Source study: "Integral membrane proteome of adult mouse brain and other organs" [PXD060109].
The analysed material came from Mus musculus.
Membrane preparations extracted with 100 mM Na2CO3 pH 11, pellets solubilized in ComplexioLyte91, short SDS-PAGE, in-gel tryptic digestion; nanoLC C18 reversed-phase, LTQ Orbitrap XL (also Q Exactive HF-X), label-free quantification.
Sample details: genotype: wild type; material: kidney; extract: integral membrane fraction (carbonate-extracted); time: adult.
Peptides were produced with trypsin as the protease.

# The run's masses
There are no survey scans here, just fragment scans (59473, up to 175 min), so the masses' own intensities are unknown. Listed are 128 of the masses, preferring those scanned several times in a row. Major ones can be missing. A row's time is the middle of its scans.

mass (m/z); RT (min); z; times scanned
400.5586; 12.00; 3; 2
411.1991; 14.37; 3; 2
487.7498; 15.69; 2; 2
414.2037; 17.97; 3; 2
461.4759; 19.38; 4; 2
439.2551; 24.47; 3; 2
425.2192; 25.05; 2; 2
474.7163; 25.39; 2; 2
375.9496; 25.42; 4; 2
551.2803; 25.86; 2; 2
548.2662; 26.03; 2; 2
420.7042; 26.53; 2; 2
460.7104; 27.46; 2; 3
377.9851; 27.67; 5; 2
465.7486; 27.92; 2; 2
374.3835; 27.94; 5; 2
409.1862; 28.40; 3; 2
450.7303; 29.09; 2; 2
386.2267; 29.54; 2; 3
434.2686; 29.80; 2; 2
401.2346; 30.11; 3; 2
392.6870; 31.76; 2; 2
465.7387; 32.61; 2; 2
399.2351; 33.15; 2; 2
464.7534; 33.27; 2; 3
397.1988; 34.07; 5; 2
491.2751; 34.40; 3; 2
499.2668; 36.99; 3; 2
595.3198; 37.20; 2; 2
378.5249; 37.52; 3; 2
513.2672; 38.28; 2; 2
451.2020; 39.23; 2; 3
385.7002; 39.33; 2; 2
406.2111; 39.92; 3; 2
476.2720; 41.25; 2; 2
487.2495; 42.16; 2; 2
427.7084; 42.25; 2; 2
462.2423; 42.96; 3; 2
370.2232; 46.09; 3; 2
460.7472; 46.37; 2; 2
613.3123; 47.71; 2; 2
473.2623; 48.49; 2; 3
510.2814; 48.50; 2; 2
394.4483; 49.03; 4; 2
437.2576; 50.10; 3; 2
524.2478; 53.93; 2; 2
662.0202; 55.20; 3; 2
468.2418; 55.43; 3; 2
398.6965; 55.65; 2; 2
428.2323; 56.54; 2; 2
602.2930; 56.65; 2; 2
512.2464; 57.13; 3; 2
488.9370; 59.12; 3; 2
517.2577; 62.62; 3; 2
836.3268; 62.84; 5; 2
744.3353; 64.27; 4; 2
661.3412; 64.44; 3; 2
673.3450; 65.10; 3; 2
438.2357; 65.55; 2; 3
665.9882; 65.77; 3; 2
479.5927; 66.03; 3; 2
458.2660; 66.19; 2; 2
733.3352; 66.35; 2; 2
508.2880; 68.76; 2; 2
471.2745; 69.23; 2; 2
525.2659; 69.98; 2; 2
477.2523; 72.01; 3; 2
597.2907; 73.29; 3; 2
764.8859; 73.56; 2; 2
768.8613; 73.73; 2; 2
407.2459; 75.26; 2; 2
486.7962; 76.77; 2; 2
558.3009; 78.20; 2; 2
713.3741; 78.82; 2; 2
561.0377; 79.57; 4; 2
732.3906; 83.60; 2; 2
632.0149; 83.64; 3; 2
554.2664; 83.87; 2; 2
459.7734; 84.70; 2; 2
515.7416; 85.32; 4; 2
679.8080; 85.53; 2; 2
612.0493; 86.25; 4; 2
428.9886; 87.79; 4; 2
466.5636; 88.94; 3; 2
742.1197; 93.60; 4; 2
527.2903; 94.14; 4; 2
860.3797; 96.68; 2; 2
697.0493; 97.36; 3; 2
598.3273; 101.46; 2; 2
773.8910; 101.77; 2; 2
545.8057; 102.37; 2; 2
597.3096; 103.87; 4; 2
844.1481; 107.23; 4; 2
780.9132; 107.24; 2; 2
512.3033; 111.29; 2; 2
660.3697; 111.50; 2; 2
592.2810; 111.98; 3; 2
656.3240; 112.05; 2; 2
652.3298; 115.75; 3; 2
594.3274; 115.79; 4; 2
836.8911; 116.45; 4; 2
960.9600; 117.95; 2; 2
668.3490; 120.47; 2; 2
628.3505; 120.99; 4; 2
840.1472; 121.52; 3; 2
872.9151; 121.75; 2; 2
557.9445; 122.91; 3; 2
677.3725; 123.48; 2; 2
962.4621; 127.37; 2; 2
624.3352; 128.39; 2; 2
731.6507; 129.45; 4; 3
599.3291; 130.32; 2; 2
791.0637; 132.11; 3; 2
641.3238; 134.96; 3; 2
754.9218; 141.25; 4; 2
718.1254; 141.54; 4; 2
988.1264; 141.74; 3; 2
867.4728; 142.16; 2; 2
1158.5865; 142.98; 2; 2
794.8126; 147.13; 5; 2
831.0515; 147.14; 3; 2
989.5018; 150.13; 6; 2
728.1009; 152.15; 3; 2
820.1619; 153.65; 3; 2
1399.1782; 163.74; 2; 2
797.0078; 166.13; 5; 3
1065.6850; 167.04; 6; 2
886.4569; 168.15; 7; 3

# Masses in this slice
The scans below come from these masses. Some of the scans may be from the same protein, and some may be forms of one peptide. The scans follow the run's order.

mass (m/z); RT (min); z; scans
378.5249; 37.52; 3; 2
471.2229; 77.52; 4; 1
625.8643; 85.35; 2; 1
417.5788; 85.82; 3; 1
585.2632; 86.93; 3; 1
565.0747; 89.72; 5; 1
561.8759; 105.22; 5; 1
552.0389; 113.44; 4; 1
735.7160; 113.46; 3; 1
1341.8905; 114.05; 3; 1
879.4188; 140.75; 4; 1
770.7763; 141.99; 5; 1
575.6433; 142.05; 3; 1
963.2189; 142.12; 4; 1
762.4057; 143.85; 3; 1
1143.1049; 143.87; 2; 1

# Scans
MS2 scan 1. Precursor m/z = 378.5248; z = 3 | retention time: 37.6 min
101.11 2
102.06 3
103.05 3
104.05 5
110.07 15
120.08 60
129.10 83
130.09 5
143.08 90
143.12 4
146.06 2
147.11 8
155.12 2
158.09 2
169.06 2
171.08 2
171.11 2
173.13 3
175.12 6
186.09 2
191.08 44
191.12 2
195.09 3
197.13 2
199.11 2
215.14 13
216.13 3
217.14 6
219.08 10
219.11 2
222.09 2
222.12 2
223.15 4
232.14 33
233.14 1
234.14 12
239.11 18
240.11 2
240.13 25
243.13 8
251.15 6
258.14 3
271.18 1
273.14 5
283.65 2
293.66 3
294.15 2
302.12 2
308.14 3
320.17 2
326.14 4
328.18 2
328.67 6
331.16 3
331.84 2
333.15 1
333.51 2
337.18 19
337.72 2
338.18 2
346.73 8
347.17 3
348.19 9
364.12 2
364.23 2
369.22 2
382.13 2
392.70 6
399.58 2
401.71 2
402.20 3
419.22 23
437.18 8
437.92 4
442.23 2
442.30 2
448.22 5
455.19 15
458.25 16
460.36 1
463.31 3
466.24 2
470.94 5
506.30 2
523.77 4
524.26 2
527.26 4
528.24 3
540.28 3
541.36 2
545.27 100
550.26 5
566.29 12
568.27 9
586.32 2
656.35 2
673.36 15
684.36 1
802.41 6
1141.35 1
Proposed peptide: SMLEKPTDGR (0.99)
Source protein: Angiotensin-converting enzyme (Ace, P09470)
Ion assignments: imm K 101.11, imm E 102.06, imm M 104.05, y1-NH3 158.09, y1 175.12, a2 191.08, b2 219.08, y2 232.14, y5 2+ 273.14, y6-H2O 2+ 328.18, y6-NH3 2+ 328.67, y6 2+ 337.18, y3 347.17, y7-H2O 2+ 392.70, y7 2+ 401.71, internal-KPTD 442.23, y4 448.22, y8 2+ 458.25, y9 2+ 523.77, y5-H2O 527.26, y5-NH3 528.24, y5 545.27, y6 673.36, y7 802.41
Probable co-eluting peptide: THSELFANSK, charge 3, m/z 378.52; its peaks: y1 147.11, y2 234.14, b2 239.11, b3 326.14, y3 348.19, y4 419.22, b4 455.19, y5 566.29, b5 568.27

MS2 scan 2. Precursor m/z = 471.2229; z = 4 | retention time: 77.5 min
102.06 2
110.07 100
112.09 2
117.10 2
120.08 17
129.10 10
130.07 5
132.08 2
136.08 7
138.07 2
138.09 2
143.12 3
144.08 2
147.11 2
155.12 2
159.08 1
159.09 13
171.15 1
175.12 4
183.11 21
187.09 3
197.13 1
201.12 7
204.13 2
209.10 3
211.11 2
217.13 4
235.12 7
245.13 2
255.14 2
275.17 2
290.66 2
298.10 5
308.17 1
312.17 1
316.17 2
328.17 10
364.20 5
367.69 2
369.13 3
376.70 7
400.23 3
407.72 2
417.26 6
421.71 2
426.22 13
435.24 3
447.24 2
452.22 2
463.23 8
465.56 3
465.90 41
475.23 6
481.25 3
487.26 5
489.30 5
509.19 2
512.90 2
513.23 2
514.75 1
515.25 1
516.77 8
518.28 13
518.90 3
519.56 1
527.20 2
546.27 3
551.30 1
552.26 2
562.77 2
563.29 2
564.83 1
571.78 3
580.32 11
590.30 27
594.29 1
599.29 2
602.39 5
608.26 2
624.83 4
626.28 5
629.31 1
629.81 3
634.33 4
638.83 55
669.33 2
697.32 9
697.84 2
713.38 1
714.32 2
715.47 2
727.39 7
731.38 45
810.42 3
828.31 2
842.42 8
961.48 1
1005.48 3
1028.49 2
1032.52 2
Proposed peptide: EVVC[Carbamidomethyl]HASAWDFYNRK (0.99)
Source protein: Angiotensin-converting enzyme (Ace, P09470)
Ion assignments: a1 102.06, imm H 110.07, imm R-NH3 112.09, imm F 120.08, y1-H2O 129.10, imm Y 136.08, y1 147.11, imm W 159.09, a2 201.12, b2-H2O 211.11, y4 2+ 290.66, y5 2+ 364.20, internal-C[Carbamidomethyl]HA 369.13, y3-NH3 400.23, y3 417.26, y6 2+ 421.71, y11 3+ 465.56, y7 2+ 514.75, y12 3+ 518.90, y4-NH3 563.29, y4 580.32, y10 2+ 629.31, y11 2+ 697.84, y5 727.39, y6 842.42, y7 1028.49

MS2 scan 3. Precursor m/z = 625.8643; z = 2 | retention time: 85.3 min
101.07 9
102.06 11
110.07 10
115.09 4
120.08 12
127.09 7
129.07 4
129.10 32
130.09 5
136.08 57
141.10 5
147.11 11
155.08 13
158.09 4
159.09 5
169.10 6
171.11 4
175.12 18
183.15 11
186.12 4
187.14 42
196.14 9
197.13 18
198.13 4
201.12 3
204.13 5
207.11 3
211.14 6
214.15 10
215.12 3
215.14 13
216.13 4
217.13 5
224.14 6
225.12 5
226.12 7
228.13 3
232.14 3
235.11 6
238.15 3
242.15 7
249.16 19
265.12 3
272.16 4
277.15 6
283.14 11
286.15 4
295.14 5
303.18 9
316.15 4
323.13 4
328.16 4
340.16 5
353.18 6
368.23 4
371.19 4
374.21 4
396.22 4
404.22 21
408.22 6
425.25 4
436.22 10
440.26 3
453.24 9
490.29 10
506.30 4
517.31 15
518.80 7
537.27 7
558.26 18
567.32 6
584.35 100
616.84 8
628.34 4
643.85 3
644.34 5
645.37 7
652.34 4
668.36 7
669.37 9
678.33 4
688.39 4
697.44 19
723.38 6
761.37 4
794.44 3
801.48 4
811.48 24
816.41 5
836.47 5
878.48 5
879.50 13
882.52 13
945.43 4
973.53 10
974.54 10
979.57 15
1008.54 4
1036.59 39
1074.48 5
Proposed peptide: TLGPANLPLAQR (0.99)
Source protein: Angiotensin-converting enzyme (Ace, P09470)
Ion assignments: imm Q 101.07, y1-NH3 158.09, y1 175.12, a2 187.14, b2-H2O 197.13, b2 215.14, internal-GPA 226.12, b3 272.16, internal-PAN 283.14, y2 303.18, internal-GPAN 340.16, y3 374.21, internal-PANL 396.22, b5 440.26, y9 2+ 490.29, y10 2+ 518.80, b6-NH3 537.27, y5-NH3 567.32, y5 584.35, y6 697.44, y7 811.48, y8 882.52, y9 979.57, y10 1036.59

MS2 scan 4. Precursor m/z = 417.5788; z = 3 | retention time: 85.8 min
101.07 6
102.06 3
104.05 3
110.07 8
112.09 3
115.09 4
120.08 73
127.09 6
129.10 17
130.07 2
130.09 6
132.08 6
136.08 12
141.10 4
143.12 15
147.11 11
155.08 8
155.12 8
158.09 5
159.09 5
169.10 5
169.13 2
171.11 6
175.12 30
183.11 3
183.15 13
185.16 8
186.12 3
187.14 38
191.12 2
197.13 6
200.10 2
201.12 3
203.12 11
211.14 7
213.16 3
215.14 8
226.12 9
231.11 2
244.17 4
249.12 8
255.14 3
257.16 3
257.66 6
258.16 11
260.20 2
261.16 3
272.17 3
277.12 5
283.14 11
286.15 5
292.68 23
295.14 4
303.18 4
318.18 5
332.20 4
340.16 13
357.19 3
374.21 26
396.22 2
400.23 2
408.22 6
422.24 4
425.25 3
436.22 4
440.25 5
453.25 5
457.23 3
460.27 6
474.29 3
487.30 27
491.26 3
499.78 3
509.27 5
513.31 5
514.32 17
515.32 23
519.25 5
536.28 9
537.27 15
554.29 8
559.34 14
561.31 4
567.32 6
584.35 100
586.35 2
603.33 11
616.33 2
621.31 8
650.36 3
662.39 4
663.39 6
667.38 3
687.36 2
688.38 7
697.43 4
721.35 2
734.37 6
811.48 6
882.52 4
The same neutral mass as scan 3, in a different charge state and at about the same time. Shared peaks include scan 3's b5, y1, y2, y3, y5, y6, y7 and y8.
Proposed peptide: TLGPANLPLAQR (0.99)
Source protein: Angiotensin-converting enzyme (Ace, P09470)
Ion assignments: imm Q 101.07, imm R-NH3 112.09, y1-NH3 158.09, y1 175.12, a2 187.14, b2-H2O 197.13, b2 215.14, internal-GPA 226.12, a3 244.17, internal-PAN 283.14, y2-NH3 286.15, y5 2+ 292.68, y2 303.18, internal-GPAN 340.16, y3-NH3 357.19, y3 374.21, internal-PANL 396.22, b5-H2O 422.24, b5 440.25, y4 487.30, b6-H2O 536.28, b6-NH3 537.27, b6 554.29, y5-NH3 567.32, y5 584.35, b7 667.38, y6 697.43, y7 811.48, y8 882.52

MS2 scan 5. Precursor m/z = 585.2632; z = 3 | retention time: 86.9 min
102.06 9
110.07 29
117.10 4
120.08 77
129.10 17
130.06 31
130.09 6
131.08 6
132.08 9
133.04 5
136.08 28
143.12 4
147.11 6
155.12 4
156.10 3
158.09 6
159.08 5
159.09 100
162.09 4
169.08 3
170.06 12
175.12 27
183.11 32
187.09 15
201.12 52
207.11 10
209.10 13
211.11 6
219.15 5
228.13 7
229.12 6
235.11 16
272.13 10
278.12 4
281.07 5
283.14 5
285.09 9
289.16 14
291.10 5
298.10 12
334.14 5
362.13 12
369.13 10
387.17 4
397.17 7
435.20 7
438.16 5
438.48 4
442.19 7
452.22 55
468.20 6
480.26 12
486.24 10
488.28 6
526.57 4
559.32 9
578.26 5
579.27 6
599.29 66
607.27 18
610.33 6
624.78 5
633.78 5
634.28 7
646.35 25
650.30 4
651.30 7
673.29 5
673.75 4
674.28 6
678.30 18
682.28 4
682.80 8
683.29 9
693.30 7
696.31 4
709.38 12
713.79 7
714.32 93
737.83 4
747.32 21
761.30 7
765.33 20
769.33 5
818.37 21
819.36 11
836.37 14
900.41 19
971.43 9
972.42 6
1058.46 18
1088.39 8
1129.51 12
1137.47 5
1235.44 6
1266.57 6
Compared with scan 2, this peptide measures about 128.09 Da lighter. Shifted by that mass: that scan's y3 to 289.16 (y2 here), y4 to 452.22 (y3 here), y5 to 599.29 (y4 here), y6 to 714.32 (y5 here), y7 to 900.41 (y6 here).
Proposed peptide: EVVC[Carbamidomethyl]HASAWDFYNR (0.99)
Source protein: Angiotensin-converting enzyme (Ace, P09470)
Ion assignments: a1 102.06, imm H 110.07, imm F 120.08, internal-AS-CO 131.08, imm C(cam) 133.04, imm Y 136.08, y1-NH3 158.09, internal-AS 159.08, imm W 159.09, y1 175.12, a2 201.12, internal-HA 209.10, b2-H2O 211.11, b2 229.12, y2-NH3 272.13, y2 289.16, internal-C[Carbamidomethyl]H 298.10, internal-C[Carbamidomethyl]HA 369.13, internal-VC[Carbamidomethyl]H 397.17, y3-NH3 435.20, y6-NH3 2+ 442.19, y3 452.22, internal-VC[Carbamidomethyl]HA 468.20, p-H2O 3+ 579.27, y4 599.29, b5-H2O 607.27, y10-H2O 2+ 624.78, y10 2+ 633.78, y10 2+ isotope 634.28, b6-H2O 678.30, b6 696.31, y11 2+ 713.79, y5 714.32, b7-H2O 765.33, b8-H2O 836.37, y6 900.41, y7 971.43, y8 1058.46, y9 1129.51, b10-H2O 1137.47, y10 1266.57

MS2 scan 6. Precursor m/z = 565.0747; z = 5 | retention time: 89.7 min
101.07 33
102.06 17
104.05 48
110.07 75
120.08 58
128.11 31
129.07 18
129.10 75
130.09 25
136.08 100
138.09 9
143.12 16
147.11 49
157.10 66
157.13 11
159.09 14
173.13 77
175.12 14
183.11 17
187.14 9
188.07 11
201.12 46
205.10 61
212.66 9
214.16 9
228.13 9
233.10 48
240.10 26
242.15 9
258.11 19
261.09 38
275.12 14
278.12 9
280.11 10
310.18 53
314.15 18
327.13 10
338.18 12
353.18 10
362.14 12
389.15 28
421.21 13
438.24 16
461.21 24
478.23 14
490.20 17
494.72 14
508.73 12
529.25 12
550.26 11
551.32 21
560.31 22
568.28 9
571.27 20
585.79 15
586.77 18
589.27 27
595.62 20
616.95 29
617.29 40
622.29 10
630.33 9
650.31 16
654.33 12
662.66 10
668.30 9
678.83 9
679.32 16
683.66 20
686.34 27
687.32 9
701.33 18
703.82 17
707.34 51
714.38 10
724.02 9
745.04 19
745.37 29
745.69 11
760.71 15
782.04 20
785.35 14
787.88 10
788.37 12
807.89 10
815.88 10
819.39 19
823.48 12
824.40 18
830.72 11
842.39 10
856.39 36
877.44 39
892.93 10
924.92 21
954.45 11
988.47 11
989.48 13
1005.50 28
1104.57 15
Proposed peptide: VTMEQLATVHHEM[Oxidation]GHVQYYLQYK (0.99)
Source protein: Angiotensin-converting enzyme (Ace, P09470)
Ion assignments: imm Q 101.07, imm E 102.06, imm M 104.05, imm H 110.07, y1-H2O 129.10, y1-NH3 130.09, imm Y 136.08, y1 147.11, a2 173.13, b2-H2O 183.11, b2 201.12, internal-TM-CO 205.10, internal-QL-CO 214.16, internal-VQ 228.13, internal-TM 233.10, internal-EQ-H2O 240.10, internal-QL 242.15, internal-EQ 258.11, internal-ME 261.09, internal-HH 275.12, y2 310.18, b3-H2O 314.15, internal-YY 327.13, internal-TVH 338.18, internal-TME 362.14, internal-MEQ 389.15, y3-NH3 421.21, y3 438.24, b4 461.21, y4 551.32, internal-QYYL 568.28, y13 3+ 571.27, b5 589.27, y14 3+ 616.95, y14 3+ isotope 617.29, y16 3+ 683.66, y17 3+ 707.34, y5 714.38, y18 3+ 745.04, y18 3+ isotope 745.37, y12 2+ 787.88, y12 2+ isotope 788.37, y13-CH4SO 2+ 824.40, y20 3+ 830.72, y13 2+ 856.39, y6 877.44, y14-CH4SO 2+ 892.93, y14 2+ 924.92, y7-NH3 988.47, y7-NH3 isotope 989.48, y7 1005.50, y8 1104.57

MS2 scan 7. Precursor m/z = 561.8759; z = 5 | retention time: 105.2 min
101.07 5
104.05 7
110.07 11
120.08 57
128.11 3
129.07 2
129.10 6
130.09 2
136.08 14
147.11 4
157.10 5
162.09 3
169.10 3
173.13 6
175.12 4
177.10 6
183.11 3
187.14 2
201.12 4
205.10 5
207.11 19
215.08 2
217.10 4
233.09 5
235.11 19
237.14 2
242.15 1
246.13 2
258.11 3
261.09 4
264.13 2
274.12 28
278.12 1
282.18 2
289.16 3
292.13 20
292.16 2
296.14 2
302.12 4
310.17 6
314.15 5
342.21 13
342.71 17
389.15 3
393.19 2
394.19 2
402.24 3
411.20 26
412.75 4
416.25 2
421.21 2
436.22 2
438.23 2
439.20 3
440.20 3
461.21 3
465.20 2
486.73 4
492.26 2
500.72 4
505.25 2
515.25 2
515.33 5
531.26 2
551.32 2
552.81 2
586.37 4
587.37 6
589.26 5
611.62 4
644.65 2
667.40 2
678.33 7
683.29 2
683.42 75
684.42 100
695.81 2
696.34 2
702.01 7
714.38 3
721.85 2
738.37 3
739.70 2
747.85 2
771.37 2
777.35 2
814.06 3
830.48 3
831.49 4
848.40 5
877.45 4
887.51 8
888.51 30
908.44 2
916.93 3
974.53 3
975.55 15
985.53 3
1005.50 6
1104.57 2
Compared with scan 6, this peptide measures about 15.99 Da lighter. The peaks in common include that scan's y1, y2, y3, y4, y5, y6, y7 and y8. Shifted by that mass, divided by the ion's charge: that scan's y13 2+ to 848.40, y14 2+ to 916.93, y14 3+ to 611.62, y16 3+ to 678.33, y17 3+ to 702.01.
Proposed peptide: VTMEQLATVHHEMGHVQYYLQYK (0.99)
Source protein: Angiotensin-converting enzyme (Ace, P09470)
Ion assignments: imm Q 101.07, imm M 104.05, imm H 110.07, y1-H2O 129.10, y1-NH3 130.09, imm Y 136.08, y1 147.11, a2 173.13, b2-H2O 183.11, b2 201.12, y2-H2O 292.16, y2 310.17, b3-H2O 314.15, y3-NH3 421.21, y3 438.23, b4 461.21, y4 551.32, b5 589.26, y14 3+ 611.62, y15 3+ 644.65, y16 3+ 678.33, y17 3+ 702.01, y5 714.38, y18 3+ 739.70, y13 2+ 848.40, y6 877.45, y14 2+ 916.93, y7 1005.50, y8 1104.57
Probable co-eluting peptide: FSGFPALINR, charge 2, m/z 561.31; its peaks: y1 175.12, b2 235.11, y2 289.16, b3 292.13, y3 402.24, b4 439.20, y4 515.33, y5 586.37, y6 683.42, y7 830.48, y8 887.51

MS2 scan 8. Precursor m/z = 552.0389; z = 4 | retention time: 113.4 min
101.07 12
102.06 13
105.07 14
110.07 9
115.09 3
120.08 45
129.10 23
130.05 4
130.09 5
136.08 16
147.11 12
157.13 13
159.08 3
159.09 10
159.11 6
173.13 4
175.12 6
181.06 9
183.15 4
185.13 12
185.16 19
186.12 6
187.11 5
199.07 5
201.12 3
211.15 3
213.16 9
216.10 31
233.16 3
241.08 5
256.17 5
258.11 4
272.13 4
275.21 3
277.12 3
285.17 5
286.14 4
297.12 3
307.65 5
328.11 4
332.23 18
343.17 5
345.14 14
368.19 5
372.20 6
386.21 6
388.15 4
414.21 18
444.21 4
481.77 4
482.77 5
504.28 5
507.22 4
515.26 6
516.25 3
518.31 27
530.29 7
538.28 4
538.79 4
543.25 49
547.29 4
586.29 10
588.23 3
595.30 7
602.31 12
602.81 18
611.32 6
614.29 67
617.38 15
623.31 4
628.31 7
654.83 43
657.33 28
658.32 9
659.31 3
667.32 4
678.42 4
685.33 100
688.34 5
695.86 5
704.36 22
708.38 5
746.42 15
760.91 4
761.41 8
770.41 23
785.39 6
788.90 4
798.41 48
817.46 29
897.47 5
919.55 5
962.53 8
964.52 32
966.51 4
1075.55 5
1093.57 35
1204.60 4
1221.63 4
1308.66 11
Proposed peptide: RQEEAALVSQEFAEVWGKK (0.99)
Source protein: Angiotensin-converting enzyme (Ace, P09470)
Ion assignments: imm Q 101.07, imm E 102.06, imm F 120.08, y1-H2O 129.10, y1-NH3 130.09, y1 147.11, internal-AL-CO 157.13, imm W 159.09, internal-VS-CO 159.11, internal-AL 185.13, internal-LV-CO 185.16, internal-GK 186.12, internal-VS 187.11, internal-LV 213.16, internal-SQ 216.10, internal-AAL 256.17, internal-QE 258.11, b4 2+ 272.13, y2 275.21, internal-EF 277.12, b2 285.17, b5 2+ 307.65, y3 332.23, b6 2+ 343.17, internal-SQE 345.14, internal-WGK 372.20, a3 386.21, b3 414.21, internal-VSQE 444.21, y8 2+ 482.77, a4 515.26, y4 518.31, y9-H2O 2+ 538.28, b4 543.25, y9 2+ 547.29, a5 586.29, y10-H2O 2+ 602.31, y10-NH3 2+ 602.81, y10 2+ 611.32, b5 614.29, y5 617.38, y11 2+ 654.83, a6 657.33, b6-H2O 667.32, b6 685.33, y12-NH3 2+ 695.86, y12 2+ 704.36, y6 746.42, y13 2+ 760.91, y13 2+ isotope 761.41, b7 798.41, y7 817.46, b8 897.47, y8 964.52, b9-H2O 966.51, y9-H2O 1075.55, y9 1093.57, y10-NH3 1204.60, y10 1221.63, y11 1308.66

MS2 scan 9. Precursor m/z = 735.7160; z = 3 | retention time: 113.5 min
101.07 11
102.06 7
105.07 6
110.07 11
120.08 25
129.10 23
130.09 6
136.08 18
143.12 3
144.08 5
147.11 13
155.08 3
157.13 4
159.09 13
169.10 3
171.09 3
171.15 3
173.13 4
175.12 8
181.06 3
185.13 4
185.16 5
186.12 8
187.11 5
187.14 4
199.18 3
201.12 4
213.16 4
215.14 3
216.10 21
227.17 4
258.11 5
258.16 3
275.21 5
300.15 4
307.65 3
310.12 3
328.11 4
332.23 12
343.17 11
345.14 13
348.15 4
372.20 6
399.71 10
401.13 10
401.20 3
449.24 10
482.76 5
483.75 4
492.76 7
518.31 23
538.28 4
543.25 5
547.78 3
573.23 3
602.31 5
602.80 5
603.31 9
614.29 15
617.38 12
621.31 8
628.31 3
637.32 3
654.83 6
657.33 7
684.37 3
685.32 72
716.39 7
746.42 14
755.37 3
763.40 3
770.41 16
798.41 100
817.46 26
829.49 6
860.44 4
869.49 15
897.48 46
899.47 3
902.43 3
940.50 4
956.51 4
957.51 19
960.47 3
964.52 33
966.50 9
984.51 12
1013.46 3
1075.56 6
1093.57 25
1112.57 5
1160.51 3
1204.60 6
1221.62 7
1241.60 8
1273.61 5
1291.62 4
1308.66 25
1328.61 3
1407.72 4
The same neutral mass as scan 8, in a different charge state and at about the same time. Shared peaks include that scan's y6, y7, y8, y8 2+, y9, y10, y11 and y11 2+.
Proposed peptide: RQEEAALVSQEFAEVWGKK (0.99)
Source protein: Angiotensin-converting enzyme (Ace, P09470)
Ion assignments: imm Q 101.07, imm E 102.06, imm F 120.08, y1-H2O 129.10, y1-NH3 130.09, y1 147.11, internal-AL-CO 157.13, imm W 159.09, internal-VS-H2O 169.10, internal-AL 185.13, internal-LV-CO 185.16, internal-GK 186.12, internal-VS 187.11, internal-LV 213.16, internal-SQ 216.10, internal-QE 258.11, y2 275.21, internal-AEV 300.15, b5 2+ 307.65, y3 332.23, b6 2+ 343.17, internal-SQE 345.14, internal-EFA 348.15, internal-WGK 372.20, b7 2+ 399.71, b8 2+ 449.24, y8 2+ 482.76, b9-H2O 2+ 483.75, b9 2+ 492.76, y4 518.31, y9-H2O 2+ 538.28, b4 543.25, b10-H2O 2+ 547.78, y10-H2O 2+ 602.31, y10-NH3 2+ 602.80, b5 614.29, y5 617.38, b11 2+ 621.31, y11 2+ 654.83, a6 657.33, b6 685.32, y6 746.42, a7 770.41, b7 798.41, y7 817.46, a8 869.49, b8 897.48, a9 956.51, y8 964.52, b9-H2O 966.50, b9 984.51, y9-H2O 1075.56, y9 1093.57, b10 1112.57, y10-NH3 1204.60, y10 1221.62, b11 1241.60, y11-NH3 1291.62, y11 1308.66, y12 1407.72

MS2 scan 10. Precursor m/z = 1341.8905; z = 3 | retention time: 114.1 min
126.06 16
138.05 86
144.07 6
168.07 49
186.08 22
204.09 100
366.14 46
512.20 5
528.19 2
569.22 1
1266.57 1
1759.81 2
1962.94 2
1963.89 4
Proposed peptide: no confident match

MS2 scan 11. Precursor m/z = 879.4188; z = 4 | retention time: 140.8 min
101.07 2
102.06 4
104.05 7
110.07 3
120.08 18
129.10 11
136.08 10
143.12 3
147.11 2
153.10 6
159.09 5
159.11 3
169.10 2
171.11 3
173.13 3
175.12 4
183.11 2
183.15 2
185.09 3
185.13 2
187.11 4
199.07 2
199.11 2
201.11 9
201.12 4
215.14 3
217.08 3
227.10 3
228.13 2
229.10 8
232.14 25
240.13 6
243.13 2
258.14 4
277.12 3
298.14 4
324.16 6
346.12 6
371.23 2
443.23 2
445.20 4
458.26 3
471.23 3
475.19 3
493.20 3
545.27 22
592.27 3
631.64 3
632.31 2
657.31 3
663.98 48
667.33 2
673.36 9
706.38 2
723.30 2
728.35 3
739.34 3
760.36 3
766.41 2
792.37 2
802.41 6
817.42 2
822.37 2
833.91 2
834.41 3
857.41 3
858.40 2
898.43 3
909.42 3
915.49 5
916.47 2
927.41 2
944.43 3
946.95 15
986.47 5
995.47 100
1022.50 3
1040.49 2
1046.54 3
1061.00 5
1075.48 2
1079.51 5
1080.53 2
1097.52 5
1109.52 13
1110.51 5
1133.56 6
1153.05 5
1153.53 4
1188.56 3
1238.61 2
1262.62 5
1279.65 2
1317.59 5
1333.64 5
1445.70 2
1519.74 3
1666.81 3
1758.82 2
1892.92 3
Compared with scan 1, the neutral mass is about 2381.09 Da heavier. Recurring here: that scan's y1, y2, y5, y6, y7 and y8 2+.
Proposed peptide: VSEEFFTSLGLSPMPPEFWAESMLEKPTDGR (0.99)
Source protein: Angiotensin-converting enzyme (Ace, P09470)
Ion assignments: imm E 102.06, imm M 104.05, imm F 120.08, internal-LG-CO 143.12, imm W 159.09, a2 159.11, b2-H2O 169.10, internal-LG 171.11, internal-SL-CO 173.13, y1 175.12, internal-SL-H2O 183.11, internal-SP 185.09, b2 187.11, internal-SE-H2O 199.07, internal-PT 199.11, internal-PM-CO 201.11, internal-SL 201.12, internal-LE-CO 215.14, internal-SE 217.08, internal-PE 227.10, internal-PM 229.10, y2 232.14, internal-EK-H2O 240.13, internal-LE 243.13, internal-EK 258.14, internal-EF 277.12, b3-H2O 298.14, internal-PPE 324.16, internal-SEE 346.12, internal-LEK 371.23, b4 445.20, y8 2+ 458.26, internal-PPEF 471.23, internal-SEEF 493.20, y5 545.27, b5 592.27, y16 3+ 631.64, internal-PPEFW 657.31, y17 3+ 663.98, y12 2+ 667.33, y6 673.36, b6 739.34, y13 2+ 760.36, y7 802.41, b7-H2O 822.37, y14 2+ 833.91, y14 2+ isotope 834.41, y15 2+ 898.43, b8-H2O 909.42, y8 915.49, b8 927.41, y16 2+ 946.95, y17-H2O 2+ 986.47, y17 2+ 995.47, b9-H2O 1022.50, b9 1040.49, y9 1046.54, y18 2+ 1061.00, b10-H2O 1079.51, b10 1097.52, y19 2+ 1109.52, y10 1133.56, y20 2+ 1153.05, y11 1262.62, b12-H2O 1279.65, y12 1333.64, y13 1519.74, y14 1666.81, y16 1892.92

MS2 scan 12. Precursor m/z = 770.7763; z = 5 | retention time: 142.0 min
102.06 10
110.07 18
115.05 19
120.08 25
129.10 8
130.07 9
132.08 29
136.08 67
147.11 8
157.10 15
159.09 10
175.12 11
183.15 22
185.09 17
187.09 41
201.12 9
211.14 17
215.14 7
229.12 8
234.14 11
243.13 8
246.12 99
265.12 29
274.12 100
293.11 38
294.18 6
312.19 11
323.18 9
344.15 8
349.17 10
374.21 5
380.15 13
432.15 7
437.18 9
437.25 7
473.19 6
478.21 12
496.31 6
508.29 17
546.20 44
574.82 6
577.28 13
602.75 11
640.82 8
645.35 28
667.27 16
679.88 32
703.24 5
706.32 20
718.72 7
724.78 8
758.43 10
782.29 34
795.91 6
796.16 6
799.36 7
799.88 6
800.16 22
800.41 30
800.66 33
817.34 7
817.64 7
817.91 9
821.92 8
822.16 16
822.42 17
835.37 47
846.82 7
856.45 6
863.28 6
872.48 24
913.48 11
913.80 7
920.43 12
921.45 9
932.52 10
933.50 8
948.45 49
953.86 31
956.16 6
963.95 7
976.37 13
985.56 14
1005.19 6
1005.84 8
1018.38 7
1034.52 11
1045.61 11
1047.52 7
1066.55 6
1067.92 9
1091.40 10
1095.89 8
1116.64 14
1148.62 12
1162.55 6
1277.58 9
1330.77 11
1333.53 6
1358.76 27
Proposed peptide: SWYESPSFEESLEHIYHQLEPLYLNLHAYVR (0.99)
Source protein: Angiotensin-converting enzyme (Ace, P09470)
Ion assignments: imm E 102.06, imm H 110.07, imm F 120.08, imm Y 136.08, imm W 159.09, y1 175.12, a2 246.12, b2 274.12, y5 2+ 323.18, internal-PLY 374.21, internal-YES 380.15, b3 437.18, y3 437.25, y4 508.29, y9 2+ 574.82, y5 645.35, y11 2+ 679.88, y6 758.43, y7 872.48, y15 2+ 933.50, y23 3+ 956.16, y8 985.56, y24 3+ 1005.19, y26 3+ 1066.55, y9 1148.62, y11 1358.76

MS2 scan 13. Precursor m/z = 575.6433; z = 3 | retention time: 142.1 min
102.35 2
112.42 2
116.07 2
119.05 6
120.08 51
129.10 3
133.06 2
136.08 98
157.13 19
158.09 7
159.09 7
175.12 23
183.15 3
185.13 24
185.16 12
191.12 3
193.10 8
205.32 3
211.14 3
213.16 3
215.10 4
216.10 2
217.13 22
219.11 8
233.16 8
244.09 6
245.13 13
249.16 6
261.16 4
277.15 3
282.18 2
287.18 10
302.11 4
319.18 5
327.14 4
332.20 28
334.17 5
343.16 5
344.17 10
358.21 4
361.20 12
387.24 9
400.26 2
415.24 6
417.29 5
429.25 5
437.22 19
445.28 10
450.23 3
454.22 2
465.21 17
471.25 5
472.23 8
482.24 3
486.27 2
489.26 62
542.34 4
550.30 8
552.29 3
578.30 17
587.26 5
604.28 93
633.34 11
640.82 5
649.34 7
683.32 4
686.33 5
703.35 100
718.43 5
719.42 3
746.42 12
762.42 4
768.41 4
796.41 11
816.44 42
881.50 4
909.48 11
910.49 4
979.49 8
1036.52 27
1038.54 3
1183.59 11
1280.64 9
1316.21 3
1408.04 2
Proposed peptide: IAFLPFGYLVDQWR (0.99)
Source protein: Angiotensin-converting enzyme (Ace, P09470)
Ion assignments: imm F 120.08, imm Y 136.08, a2 157.13, y1-NH3 158.09, imm W 159.09, y1 175.12, b2 185.13, internal-LV-CO 185.16, internal-AF-CO 191.12, internal-LP 211.14, internal-LV 213.16, internal-VD 215.10, internal-DQ-CO 216.10, internal-AF 219.11, internal-FL-CO 233.16, internal-DQ 244.09, y3 2+ 245.13, internal-YL-CO 249.16, internal-FL 261.16, internal-YL 277.15, b3 332.20, internal-GYL 334.17, internal-VDQ 343.16, y2-NH3 344.17, internal-FLP 358.21, y2 361.20, internal-LPFG 415.24, a4 417.29, internal-AFLP 429.25, b4 445.28, internal-PFGY 465.21, y3-H2O 471.25, y3-NH3 472.23, y3 489.26, b5 542.34, internal-PFGYL 578.30, y4-NH3 587.26, y4 604.28, y10 2+ 640.82, y5-NH3 686.33, y5 703.35, a7 718.43, b7 746.42, y6 816.44, b8 909.48, y7 979.49, y8 1036.52, y9 1183.59, y10 1280.64

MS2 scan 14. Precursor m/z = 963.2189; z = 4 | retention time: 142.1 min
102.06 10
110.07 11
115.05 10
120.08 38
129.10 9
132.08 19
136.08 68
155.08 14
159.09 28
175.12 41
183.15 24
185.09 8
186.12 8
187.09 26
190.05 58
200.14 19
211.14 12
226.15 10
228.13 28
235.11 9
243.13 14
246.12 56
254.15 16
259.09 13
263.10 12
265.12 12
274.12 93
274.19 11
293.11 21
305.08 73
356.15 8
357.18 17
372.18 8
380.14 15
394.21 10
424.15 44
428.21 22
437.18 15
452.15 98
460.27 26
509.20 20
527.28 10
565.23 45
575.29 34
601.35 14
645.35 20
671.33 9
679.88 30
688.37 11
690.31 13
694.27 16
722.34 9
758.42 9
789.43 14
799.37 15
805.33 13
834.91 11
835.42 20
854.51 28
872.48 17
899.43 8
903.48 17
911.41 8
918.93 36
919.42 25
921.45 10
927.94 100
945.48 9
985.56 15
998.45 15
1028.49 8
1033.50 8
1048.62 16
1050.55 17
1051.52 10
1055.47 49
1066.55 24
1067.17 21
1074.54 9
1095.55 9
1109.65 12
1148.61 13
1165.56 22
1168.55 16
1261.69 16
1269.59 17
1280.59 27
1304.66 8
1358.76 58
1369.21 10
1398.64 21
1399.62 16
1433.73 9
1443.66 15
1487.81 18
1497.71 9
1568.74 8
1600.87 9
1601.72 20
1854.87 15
The same neutral mass as scan 12, in a different charge state and at about the same time. Recurring here: that scan's y5, y6, y7, y8, y9, y11, y11 2+ and y26 3+.
Proposed peptide: SWYESPSFEESLEHIYHQLEPLYLNLHAYVR (0.99)
Source protein: Angiotensin-converting enzyme (Ace, P09470)
Ion assignments: imm E 102.06, imm H 110.07, imm F 120.08, imm Y 136.08, imm W 159.09, y1 175.12, a2 246.12, b2 274.12, y2 274.19, internal-YES 380.14, b3 437.18, y5 645.35, y11 2+ 679.88, y6 758.42, y7 872.48, b15 2+ 911.41, y8 985.56, y26 3+ 1066.55, y27 3+ 1095.55, y9 1148.61, y10 1261.69, y11 1358.76, y22 2+ 1369.21, y23 2+ 1433.73, y12 1487.81, y13 1600.87

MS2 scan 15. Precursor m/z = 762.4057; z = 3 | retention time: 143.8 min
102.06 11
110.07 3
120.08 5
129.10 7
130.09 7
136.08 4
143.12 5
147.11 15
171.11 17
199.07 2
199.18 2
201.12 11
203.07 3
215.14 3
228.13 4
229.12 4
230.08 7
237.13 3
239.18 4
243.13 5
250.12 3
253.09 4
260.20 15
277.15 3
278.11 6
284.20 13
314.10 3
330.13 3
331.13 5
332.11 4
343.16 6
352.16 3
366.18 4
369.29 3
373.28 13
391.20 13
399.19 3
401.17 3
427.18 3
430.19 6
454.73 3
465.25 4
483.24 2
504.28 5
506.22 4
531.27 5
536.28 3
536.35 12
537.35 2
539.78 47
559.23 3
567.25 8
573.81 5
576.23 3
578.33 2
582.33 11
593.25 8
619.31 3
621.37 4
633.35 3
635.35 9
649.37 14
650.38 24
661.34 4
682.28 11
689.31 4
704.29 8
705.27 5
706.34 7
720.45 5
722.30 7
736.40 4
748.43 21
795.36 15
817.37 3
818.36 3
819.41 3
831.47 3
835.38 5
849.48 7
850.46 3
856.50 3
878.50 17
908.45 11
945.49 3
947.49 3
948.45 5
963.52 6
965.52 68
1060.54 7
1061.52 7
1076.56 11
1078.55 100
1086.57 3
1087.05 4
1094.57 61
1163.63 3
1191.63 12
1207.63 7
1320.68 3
Proposed peptide: IGLLDHVTNDIESDINYLLK (0.99)
Source protein: Angiotensin-converting enzyme (Ace, P09470)
Ion assignments: imm E 102.06, imm H 110.07, y1-H2O 129.10, y1-NH3 130.09, imm Y 136.08, a2 143.12, y1 147.11, b2 171.11, internal-VT 201.12, internal-SD 203.07, internal-IE-CO 215.14, internal-IN 228.13, internal-LD 229.12, internal-ND 230.08, internal-HV 237.13, internal-IE 243.13, internal-NY-CO 250.12, internal-DH 253.09, y2 260.20, internal-YL 277.15, internal-NY 278.11, b3 284.20, internal-ESD-H2O 314.10, internal-TND 331.13, internal-ESD 332.11, internal-NDI 343.16, internal-DHV 352.16, internal-LDH 366.18, y3 373.28, internal-INY 391.20, internal-VTND 430.19, internal-LDHV 465.25, internal-INYL 504.28, internal-DINY 506.22, b10-NH3 2+ 531.27, b10 2+ 539.78, a6 621.37, y5-NH3 633.35, b6 649.37, y5 650.38, b7 748.43, b8-H2O 831.47, b8 849.48, y7 878.50, b17-NH3 2+ 948.45, b9 963.52, b10-H2O 1060.54, b10-NH3 1061.52, y9-H2O 1076.56, b10 1078.55, y19 2+ 1086.57, y9 1094.57, b11 1191.63, b12 1320.68

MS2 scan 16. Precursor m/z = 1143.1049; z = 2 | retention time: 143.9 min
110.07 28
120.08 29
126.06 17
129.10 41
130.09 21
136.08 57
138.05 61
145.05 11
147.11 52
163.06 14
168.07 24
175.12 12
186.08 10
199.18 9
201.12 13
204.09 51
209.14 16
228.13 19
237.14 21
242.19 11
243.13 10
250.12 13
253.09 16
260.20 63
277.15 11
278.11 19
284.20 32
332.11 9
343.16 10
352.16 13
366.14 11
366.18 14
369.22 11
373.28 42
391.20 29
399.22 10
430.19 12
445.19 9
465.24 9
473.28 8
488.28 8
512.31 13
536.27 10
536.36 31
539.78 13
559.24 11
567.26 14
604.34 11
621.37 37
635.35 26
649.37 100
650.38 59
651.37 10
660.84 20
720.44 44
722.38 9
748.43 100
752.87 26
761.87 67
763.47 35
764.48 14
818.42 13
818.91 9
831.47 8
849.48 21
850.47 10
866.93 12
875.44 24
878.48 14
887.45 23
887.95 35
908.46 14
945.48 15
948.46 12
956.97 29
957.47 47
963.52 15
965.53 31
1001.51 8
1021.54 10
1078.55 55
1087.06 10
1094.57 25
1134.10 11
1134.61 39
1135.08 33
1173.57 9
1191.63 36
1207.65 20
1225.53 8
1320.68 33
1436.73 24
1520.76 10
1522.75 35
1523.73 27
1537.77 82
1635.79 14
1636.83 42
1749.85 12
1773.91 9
The same neutral mass as scan 15, at another charge and at about the same time. Recurring here: that scan's b10 2+, b11, b12, y1, y2, y3, y5 and y9.
Proposed peptide: IGLLDHVTNDIESDINYLLK (0.98)
Source protein: Angiotensin-converting enzyme (Ace, P09470)
Ion assignments: imm H 110.07, y1-H2O 129.10, y1-NH3 130.09, imm Y 136.08, y1 147.11, internal-VT 201.12, internal-HV-CO 209.14, internal-IN 228.13, internal-HV 237.14, y2-H2O 242.19, internal-IE 243.13, internal-NY-CO 250.12, internal-DH 253.09, y2 260.20, internal-YL 277.15, internal-NY 278.11, b3 284.20, internal-ESD 332.11, internal-NDI 343.16, internal-DHV 352.16, y3 373.28, internal-INY 391.20, internal-GLLD 399.22, internal-VTND 430.19, internal-DIES 445.19, internal-LDHV 465.24, b5 512.31, b10 2+ 539.78, a6 621.37, b6 649.37, y5 650.38, b12 2+ 660.84, a7 720.44, b7 748.43, b14-H2O 2+ 752.87, b14 2+ 761.87, y6 763.47, b15 2+ 818.42, b8-H2O 831.47, b8 849.48, b16-NH3 2+ 866.93, b16 2+ 875.44, y15 2+ 887.45, y15 2+ isotope 887.95, b17 2+ 956.97, b17 2+ isotope 957.47, b9 963.52, y8 965.53, y17 2+ 1001.51, b10 1078.55, y9 1094.57, p-H2O 2+ 1134.10, b11 1191.63, y10 1207.65, b12 1320.68, y12 1436.73, y13-NH3 1520.76, b14 1522.75, y13 1537.77, y14 1636.83, b16 1749.85, y15 1773.91

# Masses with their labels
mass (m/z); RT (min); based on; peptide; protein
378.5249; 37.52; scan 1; SMLEKPTDGR; Ace
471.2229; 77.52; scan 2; EVVC[Carbamidomethyl]HASAWDFYNRK; Ace
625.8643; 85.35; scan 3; TLGPANLPLAQR; Ace
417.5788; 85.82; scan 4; TLGPANLPLAQR; Ace
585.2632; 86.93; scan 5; EVVC[Carbamidomethyl]HASAWDFYNR; Ace
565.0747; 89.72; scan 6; VTMEQLATVHHEM[Oxidation]GHVQYYLQYK; Ace
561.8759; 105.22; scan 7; VTMEQLATVHHEMGHVQYYLQYK; Ace
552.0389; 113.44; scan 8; RQEEAALVSQEFAEVWGKK; Ace
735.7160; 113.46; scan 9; RQEEAALVSQEFAEVWGKK; Ace
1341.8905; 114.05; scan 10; unassigned; -
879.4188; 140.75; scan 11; VSEEFFTSLGLSPMPPEFWAESMLEKPTDGR; Ace
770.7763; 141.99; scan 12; SWYESPSFEESLEHIYHQLEPLYLNLHAYVR; Ace
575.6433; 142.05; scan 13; IAFLPFGYLVDQWR; Ace
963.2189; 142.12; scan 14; SWYESPSFEESLEHIYHQLEPLYLNLHAYVR; Ace
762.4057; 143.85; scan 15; IGLLDHVTNDIESDINYLLK; Ace
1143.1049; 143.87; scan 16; IGLLDHVTNDIESDINYLLK; Ace

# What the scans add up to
- Scans 1, 2, 3, 4, 5, 6, 7, 8, 9, 11, 12, 13, 14, 15 and 16: 10 peptides of Angiotensin-converting enzyme (Ace, P09470). These scans cover residues 87-105, 131-142, 234-264, 330-375, 385-407, 442-461 and 467-480 of its 1312 residues.